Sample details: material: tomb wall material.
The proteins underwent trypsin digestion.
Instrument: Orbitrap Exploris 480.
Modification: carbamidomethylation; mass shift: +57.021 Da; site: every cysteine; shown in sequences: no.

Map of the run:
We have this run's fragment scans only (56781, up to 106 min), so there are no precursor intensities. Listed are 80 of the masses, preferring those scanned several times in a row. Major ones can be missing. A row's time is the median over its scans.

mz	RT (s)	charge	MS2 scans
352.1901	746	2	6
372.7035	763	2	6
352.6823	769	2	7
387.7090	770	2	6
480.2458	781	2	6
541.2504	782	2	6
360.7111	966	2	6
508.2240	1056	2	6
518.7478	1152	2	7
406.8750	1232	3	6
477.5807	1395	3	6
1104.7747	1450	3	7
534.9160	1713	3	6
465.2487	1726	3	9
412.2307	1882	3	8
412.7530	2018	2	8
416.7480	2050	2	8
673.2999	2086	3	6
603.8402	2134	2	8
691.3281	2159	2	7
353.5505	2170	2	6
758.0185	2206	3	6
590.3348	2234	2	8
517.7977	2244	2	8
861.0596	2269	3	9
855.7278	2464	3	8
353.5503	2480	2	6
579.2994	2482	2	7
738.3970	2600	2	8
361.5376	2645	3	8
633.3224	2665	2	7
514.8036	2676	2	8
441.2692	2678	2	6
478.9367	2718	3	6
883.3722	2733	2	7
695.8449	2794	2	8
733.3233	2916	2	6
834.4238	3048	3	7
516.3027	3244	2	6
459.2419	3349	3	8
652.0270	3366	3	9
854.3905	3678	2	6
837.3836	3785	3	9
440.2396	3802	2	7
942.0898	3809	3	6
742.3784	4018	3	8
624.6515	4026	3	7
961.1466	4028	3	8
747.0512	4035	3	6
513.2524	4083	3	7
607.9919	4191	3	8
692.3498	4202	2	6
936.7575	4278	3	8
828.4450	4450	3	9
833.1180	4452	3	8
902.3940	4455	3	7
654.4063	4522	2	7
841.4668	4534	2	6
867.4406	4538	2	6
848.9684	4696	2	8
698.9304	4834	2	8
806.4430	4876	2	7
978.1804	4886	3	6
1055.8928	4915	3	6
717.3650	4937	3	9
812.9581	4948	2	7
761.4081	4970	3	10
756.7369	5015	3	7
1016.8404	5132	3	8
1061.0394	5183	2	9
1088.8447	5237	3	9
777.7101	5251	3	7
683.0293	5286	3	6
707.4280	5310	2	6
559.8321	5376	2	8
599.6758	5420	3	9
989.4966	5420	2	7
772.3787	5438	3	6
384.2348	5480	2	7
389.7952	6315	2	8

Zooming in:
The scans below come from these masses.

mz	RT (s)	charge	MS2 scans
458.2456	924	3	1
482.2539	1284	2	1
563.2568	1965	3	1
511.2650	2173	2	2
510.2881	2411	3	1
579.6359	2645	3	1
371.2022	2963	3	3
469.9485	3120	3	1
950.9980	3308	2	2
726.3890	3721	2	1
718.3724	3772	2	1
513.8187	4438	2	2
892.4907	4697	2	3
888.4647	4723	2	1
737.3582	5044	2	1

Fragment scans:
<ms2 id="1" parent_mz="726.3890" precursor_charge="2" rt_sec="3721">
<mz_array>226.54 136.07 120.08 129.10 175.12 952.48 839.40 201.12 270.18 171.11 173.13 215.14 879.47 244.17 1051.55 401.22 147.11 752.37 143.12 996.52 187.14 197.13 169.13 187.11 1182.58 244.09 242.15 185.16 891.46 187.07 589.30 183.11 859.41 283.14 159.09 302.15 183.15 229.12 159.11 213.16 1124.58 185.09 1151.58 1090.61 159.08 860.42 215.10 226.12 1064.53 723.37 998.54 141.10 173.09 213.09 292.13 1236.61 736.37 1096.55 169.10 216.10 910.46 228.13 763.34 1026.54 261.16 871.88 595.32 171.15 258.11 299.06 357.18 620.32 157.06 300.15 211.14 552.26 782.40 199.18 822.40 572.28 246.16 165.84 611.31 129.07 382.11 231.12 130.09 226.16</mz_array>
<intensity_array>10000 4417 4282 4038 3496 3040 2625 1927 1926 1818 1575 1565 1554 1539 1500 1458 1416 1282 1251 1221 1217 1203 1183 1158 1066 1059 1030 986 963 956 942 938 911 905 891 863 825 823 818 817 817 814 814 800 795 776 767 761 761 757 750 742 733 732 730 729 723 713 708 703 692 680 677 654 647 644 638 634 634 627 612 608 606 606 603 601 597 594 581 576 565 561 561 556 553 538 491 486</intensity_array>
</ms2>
Candidates, best first: {"VAVMVLSYAGQSAR": "99%"}
Explained peaks: 136.07 is Y immonium, 143.12 is a2, 171.11 is b2, 175.12 is y1, 246.16 is y2, 270.18 is b3, 292.13 is YAG internal, 302.15 is AVM internal, 401.22 is b4, 589.30 is y6, 752.37 is y7, 839.40 is y8, 952.48 is y9, 1051.55 is y10, 1182.58 is y11

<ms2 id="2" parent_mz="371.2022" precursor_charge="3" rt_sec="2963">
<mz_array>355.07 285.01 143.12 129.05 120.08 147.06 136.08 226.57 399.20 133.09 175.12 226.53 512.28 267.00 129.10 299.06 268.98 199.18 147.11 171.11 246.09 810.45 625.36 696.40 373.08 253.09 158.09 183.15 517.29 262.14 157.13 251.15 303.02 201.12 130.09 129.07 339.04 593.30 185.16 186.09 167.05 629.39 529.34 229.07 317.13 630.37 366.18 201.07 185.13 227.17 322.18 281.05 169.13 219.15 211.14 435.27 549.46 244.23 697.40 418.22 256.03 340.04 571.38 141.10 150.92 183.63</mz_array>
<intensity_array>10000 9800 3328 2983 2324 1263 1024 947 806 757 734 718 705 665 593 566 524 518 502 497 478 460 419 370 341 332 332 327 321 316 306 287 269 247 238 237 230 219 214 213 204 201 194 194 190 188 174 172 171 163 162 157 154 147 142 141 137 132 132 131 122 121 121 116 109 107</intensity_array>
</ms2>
Candidates, best first: {"GLMNAILHDK": "99%"}
Explained peaks: 129.10 is y1-H2O, 130.09 is y1-NH3, 143.12 is a2, 147.11 is y1, 171.11 is b2, 262.14 is y2, 399.20 is y3, 512.28 is y4, 625.36 is y5, 696.40 is y6, 810.45 is y7

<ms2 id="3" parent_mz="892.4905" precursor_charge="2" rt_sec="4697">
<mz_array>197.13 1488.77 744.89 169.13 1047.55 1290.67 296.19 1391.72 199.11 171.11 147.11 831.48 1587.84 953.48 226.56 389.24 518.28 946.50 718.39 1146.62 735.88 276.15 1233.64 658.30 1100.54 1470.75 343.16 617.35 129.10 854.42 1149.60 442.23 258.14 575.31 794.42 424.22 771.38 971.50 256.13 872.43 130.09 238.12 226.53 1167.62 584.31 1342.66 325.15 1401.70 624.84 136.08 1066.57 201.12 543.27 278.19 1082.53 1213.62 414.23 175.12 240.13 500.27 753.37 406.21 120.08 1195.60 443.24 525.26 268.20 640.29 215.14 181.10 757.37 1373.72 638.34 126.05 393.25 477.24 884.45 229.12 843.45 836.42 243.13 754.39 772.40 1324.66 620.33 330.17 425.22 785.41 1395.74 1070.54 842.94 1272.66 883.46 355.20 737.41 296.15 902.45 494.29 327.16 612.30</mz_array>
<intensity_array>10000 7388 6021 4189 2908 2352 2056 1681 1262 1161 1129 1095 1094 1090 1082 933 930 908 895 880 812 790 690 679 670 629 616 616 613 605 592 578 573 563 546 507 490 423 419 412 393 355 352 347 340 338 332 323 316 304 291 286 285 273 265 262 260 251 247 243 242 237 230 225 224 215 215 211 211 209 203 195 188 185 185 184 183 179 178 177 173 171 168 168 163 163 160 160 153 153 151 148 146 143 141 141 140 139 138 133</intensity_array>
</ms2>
Candidates, best first: no peptide assigned

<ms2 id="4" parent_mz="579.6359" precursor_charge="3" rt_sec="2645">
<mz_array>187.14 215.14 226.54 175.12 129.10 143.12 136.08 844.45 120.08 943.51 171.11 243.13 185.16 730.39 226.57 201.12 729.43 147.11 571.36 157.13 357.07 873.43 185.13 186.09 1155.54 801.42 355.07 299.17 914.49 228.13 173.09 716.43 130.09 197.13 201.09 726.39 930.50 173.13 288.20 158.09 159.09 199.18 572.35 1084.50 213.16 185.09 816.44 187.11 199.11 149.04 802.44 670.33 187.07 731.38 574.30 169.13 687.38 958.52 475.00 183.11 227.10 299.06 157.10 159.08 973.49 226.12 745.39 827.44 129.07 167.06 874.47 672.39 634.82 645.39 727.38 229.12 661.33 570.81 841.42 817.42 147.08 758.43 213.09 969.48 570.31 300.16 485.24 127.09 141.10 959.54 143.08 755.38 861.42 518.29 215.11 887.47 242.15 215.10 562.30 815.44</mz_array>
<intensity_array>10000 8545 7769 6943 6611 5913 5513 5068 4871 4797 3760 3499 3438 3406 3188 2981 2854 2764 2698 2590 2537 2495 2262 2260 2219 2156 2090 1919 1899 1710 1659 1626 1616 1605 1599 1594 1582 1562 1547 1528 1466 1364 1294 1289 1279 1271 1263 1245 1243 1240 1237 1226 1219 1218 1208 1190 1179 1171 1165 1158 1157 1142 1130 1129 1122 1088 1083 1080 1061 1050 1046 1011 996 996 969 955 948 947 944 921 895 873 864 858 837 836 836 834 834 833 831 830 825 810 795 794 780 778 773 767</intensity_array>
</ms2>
Candidates, best first: {"AVINAIADQDHATLER": "99%"}
Explained peaks: 143.12 is a2, 158.09 is y1-NH3, 171.11 is b2, 175.12 is y1, 485.24 is y8++, 518.29 is y4, 634.82 is y11++, 661.33 is y12-H2O++, 670.33 is y12++, 726.39 is y6, 841.42 is y7, 969.48 is y8, 1084.50 is y9, 1155.54 is y10

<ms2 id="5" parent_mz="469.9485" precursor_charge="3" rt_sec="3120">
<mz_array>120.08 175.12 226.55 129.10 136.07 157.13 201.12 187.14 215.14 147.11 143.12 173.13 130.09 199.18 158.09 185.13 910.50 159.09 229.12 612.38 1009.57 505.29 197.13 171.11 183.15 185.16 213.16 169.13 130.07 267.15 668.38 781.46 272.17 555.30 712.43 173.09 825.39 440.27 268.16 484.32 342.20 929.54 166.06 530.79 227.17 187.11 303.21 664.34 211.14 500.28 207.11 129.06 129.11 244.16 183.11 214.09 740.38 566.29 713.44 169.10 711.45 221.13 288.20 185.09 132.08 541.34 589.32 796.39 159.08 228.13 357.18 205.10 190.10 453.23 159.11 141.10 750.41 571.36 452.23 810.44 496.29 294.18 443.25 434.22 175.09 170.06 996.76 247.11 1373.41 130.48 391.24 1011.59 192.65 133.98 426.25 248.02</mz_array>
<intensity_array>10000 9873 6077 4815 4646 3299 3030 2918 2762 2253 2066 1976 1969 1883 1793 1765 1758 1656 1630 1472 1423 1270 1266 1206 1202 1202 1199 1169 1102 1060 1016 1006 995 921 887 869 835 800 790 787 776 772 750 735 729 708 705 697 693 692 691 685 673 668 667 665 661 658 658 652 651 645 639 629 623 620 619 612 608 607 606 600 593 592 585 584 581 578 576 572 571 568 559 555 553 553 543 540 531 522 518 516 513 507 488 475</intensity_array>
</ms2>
Candidates, best first: {"LATIVEIIDHKR": "99%"}
Explained peaks: 129.11 is R immonium, 157.13 is a2, 158.09 is y1-NH3, 175.12 is y1, 185.13 is b2, 268.16 is b3-H2O, 303.21 is y2, 391.24 is y6++, 440.27 is y3, 443.25 is TIVE internal, 496.29 is y8-H2O++, 505.29 is y8++, 555.30 is y4, 668.38 is y5, 781.46 is y6, 910.50 is y7, 1009.57 is y8

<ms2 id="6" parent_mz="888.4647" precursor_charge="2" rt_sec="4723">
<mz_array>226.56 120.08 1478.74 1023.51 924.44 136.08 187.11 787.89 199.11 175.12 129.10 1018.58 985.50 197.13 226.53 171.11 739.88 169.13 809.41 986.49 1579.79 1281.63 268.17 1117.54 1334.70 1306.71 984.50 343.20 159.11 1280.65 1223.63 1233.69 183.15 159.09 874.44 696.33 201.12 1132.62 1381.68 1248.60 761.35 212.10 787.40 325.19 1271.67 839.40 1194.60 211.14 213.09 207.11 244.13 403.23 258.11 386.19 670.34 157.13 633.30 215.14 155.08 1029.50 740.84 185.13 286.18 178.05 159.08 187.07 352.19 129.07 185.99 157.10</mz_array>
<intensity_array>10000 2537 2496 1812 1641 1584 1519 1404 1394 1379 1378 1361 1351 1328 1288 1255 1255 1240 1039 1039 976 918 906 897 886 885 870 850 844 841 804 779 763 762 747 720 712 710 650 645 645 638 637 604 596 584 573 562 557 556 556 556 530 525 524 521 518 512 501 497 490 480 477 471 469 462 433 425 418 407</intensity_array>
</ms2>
Candidates, best first: {"VPTPTGSIVDLSFEASR": "99%"}
Explained peaks: 120.08 is F immonium, 169.13 is a2, 175.12 is y1, 197.13 is b2, 696.33 is y6, 739.88 is y14++, 809.41 is y7, 924.44 is y8, 1023.51 is y9, 1223.63 is y11, 1280.65 is y12, 1381.68 is y13, 1478.74 is y14, 1579.79 is y15

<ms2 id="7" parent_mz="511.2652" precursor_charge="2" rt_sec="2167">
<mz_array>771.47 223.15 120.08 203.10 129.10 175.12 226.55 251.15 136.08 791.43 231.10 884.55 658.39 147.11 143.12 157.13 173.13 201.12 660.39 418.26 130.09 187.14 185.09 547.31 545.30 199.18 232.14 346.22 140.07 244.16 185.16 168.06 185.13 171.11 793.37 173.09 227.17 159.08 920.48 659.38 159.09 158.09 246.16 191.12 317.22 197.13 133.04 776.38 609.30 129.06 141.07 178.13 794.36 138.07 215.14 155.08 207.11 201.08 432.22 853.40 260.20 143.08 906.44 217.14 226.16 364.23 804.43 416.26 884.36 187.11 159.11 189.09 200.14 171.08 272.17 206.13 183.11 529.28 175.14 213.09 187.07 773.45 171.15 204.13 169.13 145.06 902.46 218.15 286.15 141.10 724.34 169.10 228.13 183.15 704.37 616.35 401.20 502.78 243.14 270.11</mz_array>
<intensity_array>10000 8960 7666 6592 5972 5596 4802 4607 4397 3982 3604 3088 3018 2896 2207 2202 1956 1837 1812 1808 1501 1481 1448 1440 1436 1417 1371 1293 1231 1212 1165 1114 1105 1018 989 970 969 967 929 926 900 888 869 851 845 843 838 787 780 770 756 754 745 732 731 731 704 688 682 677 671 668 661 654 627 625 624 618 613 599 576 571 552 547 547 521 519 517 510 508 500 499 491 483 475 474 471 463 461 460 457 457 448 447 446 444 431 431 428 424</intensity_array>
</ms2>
Candidates, best first: {"TEMLETGLK": "99%"}
Explained peaks: 129.10 is y1-H2O, 130.09 is y1-NH3, 147.11 is y1, 201.12 is y4-NH3++, 203.10 is a2, 213.09 is b2-H2O, 231.10 is b2, 260.20 is y2, 317.22 is y3, 418.26 is y4, 547.31 is y5, 660.39 is y6, 791.43 is y7, 902.46 is y8-H2O, 920.48 is y8

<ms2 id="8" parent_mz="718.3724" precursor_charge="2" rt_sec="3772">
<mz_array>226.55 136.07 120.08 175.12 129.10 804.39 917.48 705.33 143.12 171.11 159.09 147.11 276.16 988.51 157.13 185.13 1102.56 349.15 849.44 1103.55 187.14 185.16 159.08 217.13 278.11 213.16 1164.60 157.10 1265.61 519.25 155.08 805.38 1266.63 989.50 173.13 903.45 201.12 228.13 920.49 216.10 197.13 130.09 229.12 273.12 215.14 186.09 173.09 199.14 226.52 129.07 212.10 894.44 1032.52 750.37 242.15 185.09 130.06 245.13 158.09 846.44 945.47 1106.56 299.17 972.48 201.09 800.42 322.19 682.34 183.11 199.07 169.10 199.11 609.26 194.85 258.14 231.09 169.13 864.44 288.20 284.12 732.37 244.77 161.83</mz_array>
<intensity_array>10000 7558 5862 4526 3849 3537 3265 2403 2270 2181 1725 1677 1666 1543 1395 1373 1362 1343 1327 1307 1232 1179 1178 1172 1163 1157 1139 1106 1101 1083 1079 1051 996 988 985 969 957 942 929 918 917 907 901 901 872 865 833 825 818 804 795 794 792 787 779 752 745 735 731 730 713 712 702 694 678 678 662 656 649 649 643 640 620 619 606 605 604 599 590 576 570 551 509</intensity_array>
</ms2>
Candidates, best first: {"PVHNAIVWQDTR": "90%"}
Explained peaks: 158.09 is y1-NH3, 159.09 is W immonium, 169.13 is a2, 175.12 is y1, 197.13 is b2, 276.16 is y2, 519.25 is y4, 705.33 is y5, 804.39 is y6, 917.48 is b8, 988.51 is y8, 1102.56 is y9

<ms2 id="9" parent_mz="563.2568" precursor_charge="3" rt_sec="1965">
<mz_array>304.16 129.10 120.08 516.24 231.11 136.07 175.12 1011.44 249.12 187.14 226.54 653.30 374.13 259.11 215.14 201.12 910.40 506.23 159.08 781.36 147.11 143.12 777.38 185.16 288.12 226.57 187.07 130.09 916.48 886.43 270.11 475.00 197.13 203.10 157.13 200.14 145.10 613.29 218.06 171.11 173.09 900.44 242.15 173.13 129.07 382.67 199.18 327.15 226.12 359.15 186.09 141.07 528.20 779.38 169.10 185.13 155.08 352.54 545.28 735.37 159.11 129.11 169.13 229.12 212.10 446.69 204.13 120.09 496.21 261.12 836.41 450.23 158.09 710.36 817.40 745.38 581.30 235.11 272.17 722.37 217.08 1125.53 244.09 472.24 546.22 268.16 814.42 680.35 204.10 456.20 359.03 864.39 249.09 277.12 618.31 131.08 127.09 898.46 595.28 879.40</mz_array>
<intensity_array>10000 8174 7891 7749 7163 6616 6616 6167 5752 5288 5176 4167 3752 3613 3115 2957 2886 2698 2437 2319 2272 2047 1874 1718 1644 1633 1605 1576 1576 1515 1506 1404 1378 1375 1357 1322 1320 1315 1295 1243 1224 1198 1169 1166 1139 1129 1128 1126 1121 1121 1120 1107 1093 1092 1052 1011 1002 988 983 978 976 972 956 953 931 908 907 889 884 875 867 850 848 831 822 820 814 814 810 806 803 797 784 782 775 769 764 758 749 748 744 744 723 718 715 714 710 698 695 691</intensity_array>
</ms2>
Candidates, best first: {"EFDATITEQHPDER": "99%"}
Explained peaks: 120.08 is F immonium, 129.11 is R immonium, 158.09 is y1-NH3, 175.12 is y1, 249.12 is a2, 259.11 is b2-H2O, 270.11 is DAT-H2O internal, 277.12 is b2, 288.12 is DAT internal, 304.16 is y2, 327.15 is y5++, 359.15 is TEQ internal, 374.13 is b3-H2O, 382.67 is y6-NH3++, 446.69 is y7-H2O++, 472.24 is ITEQ internal, 496.21 is TEQH internal, 506.23 is y8++, 516.24 is y4, 546.22 is b5-H2O, 613.29 is y10++, 653.30 is y5, 781.36 is y6, 910.40 is y7, 1011.44 is y8

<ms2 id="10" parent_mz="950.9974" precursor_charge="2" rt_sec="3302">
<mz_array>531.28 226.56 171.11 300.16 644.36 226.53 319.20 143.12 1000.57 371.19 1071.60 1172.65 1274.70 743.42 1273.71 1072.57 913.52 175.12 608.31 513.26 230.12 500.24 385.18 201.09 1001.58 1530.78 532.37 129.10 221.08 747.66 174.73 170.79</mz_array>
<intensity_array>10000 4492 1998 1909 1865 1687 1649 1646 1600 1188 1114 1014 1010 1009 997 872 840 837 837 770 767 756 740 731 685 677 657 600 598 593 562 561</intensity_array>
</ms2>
Candidates, best first: {"AVEAEQTTASGLVIPDTAK": "99%"}
Explained peaks: 129.10 is y1-H2O, 143.12 is a2, 171.11 is b2, 201.09 is EA internal, 230.12 is QT internal, 300.16 is b3, 319.20 is y3, 371.19 is b4, 500.24 is b5, 513.26 is y5-H2O, 531.28 is y5, 644.36 is y6, 743.42 is y7, 913.52 is y9, 1000.57 is y10, 1071.60 is y11, 1172.65 is y12, 1273.71 is y13

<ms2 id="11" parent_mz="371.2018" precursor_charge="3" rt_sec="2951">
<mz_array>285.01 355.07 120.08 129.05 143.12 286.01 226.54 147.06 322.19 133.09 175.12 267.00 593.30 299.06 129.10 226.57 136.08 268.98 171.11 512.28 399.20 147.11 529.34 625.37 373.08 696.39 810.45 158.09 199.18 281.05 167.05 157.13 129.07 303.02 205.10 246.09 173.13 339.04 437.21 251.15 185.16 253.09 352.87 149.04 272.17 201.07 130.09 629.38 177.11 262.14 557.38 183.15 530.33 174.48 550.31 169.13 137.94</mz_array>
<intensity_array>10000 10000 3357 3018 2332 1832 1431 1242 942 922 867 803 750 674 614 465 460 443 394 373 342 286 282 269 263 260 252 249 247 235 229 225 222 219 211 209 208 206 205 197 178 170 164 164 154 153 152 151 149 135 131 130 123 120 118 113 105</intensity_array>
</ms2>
Same precursor as scan 2 and at about the same time. Recurring here: that scan's b2, y1, y2, y3, y4, y5 and y7.
Candidates, best first: {"GLMNAILHDK": "90%"}
Explained peaks: 129.10 is y1-H2O, 130.09 is y1-NH3, 143.12 is a2, 147.11 is y1, 171.11 is b2, 262.14 is y2, 399.20 is y3, 512.28 is y4, 625.37 is y5, 810.45 is y7

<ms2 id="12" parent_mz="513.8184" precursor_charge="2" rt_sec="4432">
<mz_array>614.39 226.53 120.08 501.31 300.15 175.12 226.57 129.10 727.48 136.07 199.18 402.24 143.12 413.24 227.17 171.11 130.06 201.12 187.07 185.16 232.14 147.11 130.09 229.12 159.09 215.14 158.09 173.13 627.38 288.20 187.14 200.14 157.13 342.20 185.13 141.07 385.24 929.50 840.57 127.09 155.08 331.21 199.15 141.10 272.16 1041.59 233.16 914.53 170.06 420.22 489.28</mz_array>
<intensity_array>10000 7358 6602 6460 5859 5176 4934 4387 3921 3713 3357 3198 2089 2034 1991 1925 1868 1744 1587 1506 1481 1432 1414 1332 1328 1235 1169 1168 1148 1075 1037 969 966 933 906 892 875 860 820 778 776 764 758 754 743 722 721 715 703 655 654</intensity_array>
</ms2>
Candidates, best first: {"ADLLLVAVGR": "99%"}
Explained peaks: 158.09 is y1-NH3, 175.12 is y1, 187.07 is b2, 232.14 is y2, 272.16 is a3, 300.15 is b3, 331.21 is y3, 342.20 is DLL internal, 385.24 is a4, 402.24 is y4, 413.24 is b4, 501.31 is y5, 614.39 is y6, 727.48 is y7, 840.57 is y8

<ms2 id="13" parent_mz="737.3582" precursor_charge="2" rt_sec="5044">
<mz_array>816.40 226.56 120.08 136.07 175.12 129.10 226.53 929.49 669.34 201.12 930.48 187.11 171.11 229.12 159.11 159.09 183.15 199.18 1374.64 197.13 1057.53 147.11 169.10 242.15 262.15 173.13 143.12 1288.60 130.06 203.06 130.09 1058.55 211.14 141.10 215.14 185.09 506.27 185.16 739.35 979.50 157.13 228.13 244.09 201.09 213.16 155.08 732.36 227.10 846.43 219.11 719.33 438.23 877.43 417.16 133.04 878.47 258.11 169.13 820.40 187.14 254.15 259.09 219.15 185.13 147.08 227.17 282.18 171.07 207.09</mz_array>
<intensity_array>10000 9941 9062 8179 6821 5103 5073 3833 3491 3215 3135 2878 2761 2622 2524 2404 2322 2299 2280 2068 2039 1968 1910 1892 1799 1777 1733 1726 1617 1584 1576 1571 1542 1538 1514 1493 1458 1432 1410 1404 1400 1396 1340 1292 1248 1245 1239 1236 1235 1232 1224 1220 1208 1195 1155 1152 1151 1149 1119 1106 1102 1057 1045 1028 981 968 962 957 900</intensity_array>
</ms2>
Candidates, best first: {"VSDDQLFYLMSR": "99%"}
Explained peaks: 120.08 is F immonium, 136.07 is Y immonium, 159.11 is a2, 169.10 is b2-H2O, 175.12 is y1, 187.11 is b2, 262.15 is y2, 417.16 is b4, 506.27 is y4, 669.34 is y5, 816.40 is y6, 929.49 is y7, 1057.53 is y8, 1374.64 is y11

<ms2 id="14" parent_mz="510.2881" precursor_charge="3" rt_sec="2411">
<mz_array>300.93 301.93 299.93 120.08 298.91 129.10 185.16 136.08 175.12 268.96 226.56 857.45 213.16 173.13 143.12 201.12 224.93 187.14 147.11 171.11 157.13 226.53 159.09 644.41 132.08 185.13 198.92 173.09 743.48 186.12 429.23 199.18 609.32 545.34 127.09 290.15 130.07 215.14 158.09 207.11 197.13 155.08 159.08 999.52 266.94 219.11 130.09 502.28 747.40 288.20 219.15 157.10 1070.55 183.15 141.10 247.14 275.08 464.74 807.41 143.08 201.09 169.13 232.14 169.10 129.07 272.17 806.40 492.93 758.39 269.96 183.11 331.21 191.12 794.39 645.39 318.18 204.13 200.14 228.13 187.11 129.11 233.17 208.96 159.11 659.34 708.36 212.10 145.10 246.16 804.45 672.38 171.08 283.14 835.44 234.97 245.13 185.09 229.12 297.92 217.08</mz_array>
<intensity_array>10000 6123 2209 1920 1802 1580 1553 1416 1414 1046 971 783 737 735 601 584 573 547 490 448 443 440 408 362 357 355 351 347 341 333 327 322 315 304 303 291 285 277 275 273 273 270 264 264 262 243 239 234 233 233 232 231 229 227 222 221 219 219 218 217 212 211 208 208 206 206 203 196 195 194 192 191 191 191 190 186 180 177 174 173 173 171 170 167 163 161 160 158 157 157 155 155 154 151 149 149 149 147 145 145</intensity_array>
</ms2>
Candidates, best first: {"VIVFAAAPDKAEAAR": "99%"}
Explained peaks: 120.08 is F immonium, 129.11 is R immonium, 158.09 is y1-NH3, 175.12 is y1, 185.16 is a2, 213.16 is b2, 246.16 is y2, 429.23 is y8++, 464.74 is y9++, 609.32 is y12++, 857.45 is y8, 999.52 is y10, 1070.55 is y11

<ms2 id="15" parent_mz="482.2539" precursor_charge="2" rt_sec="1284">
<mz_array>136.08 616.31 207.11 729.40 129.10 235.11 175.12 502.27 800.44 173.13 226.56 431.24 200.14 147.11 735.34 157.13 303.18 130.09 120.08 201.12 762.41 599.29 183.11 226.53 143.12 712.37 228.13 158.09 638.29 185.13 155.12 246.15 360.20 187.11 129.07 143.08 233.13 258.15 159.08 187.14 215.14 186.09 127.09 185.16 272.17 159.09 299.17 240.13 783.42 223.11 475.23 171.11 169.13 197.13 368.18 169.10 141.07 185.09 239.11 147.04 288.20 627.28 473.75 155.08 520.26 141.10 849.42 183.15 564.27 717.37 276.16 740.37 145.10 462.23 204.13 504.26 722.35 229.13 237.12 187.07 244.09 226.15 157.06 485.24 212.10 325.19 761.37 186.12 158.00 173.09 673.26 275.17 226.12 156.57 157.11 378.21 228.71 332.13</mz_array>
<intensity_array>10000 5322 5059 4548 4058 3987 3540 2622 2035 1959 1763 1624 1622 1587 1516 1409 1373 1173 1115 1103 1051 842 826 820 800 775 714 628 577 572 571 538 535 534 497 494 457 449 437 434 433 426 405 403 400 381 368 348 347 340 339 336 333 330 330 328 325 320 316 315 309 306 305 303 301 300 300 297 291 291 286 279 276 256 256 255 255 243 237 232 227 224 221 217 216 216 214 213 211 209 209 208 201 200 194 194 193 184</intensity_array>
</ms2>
Candidates, best first: {"YALNAANAR": "99%"}
Explained peaks: 136.08 is Y immonium, 143.08 is AA internal, 157.11 is y1-H2O, 157.13 is AL-CO internal, 158.09 is y1-NH3, 175.12 is y1, 185.13 is AL internal, 186.09 is NA internal, 200.14 is LN-CO internal, 207.11 is a2, 228.13 is LN internal, 229.13 is y2-NH3, 235.11 is b2, 246.15 is y2, 299.17 is ALN internal, 360.20 is y3, 431.24 is y4, 462.23 is b4, 485.24 is y5-NH3, 502.27 is y5, 599.29 is y6-NH3, 616.31 is y6, 712.37 is y7-NH3, 729.40 is y7, 800.44 is y8

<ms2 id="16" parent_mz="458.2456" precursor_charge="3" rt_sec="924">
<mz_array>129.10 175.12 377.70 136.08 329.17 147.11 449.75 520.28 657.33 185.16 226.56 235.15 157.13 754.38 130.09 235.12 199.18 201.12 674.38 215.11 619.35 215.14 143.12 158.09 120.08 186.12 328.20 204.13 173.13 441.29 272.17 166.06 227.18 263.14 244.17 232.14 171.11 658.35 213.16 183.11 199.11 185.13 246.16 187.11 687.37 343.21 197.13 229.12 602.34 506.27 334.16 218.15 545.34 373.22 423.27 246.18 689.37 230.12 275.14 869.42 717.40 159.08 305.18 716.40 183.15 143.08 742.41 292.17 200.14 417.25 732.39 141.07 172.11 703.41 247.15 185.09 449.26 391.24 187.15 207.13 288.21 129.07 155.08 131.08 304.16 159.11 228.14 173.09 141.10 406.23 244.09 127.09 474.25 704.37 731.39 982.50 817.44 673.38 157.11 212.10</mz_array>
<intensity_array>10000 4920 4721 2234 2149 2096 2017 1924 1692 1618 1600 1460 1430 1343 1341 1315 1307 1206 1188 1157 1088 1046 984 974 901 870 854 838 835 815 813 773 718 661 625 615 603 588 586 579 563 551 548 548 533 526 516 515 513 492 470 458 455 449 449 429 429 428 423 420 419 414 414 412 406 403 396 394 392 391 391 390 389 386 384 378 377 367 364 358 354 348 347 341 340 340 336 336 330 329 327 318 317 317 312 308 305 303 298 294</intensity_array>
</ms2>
Candidates, best first: {"KYVIDPHNTTGK": "99%"}
Explained peaks: 129.10 is y1-H2O, 130.09 is y1-NH3, 136.08 is Y immonium, 147.11 is y1, 186.12 is y2-H2O, 187.11 is y2-NH3, 204.13 is y2, 275.14 is b2-NH3, 292.17 is b2, 305.18 is y3, 329.17 is y6++, 373.22 is b3-H2O, 377.70 is y7++, 391.24 is b3, 406.23 is y4, 520.28 is y5, 619.35 is b5, 657.33 is y6, 716.40 is b6, 754.38 is y7, 869.42 is y8, 982.50 is y9

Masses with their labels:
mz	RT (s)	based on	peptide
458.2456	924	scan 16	KYVIDPHNTTGK
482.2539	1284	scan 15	YALNAANAR
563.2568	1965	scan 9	EFDATITEQHPDER
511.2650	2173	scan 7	TEMLETGLK
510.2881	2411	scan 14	VIVFAAAPDKAEAAR
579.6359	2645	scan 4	AVINAIADQDHATLER
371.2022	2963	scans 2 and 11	GLMNAILHDK
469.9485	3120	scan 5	LATIVEIIDHKR
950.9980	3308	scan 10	AVEAEQTTASGLVIPDTAK
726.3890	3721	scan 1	VAVMVLSYAGQSAR
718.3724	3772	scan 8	PVHNAIVWQDTR
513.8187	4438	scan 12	ADLLLVAVGR
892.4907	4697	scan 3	unknown
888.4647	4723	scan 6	VPTPTGSIVDLSFEASR
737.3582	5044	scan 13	VSDDQLFYLMSR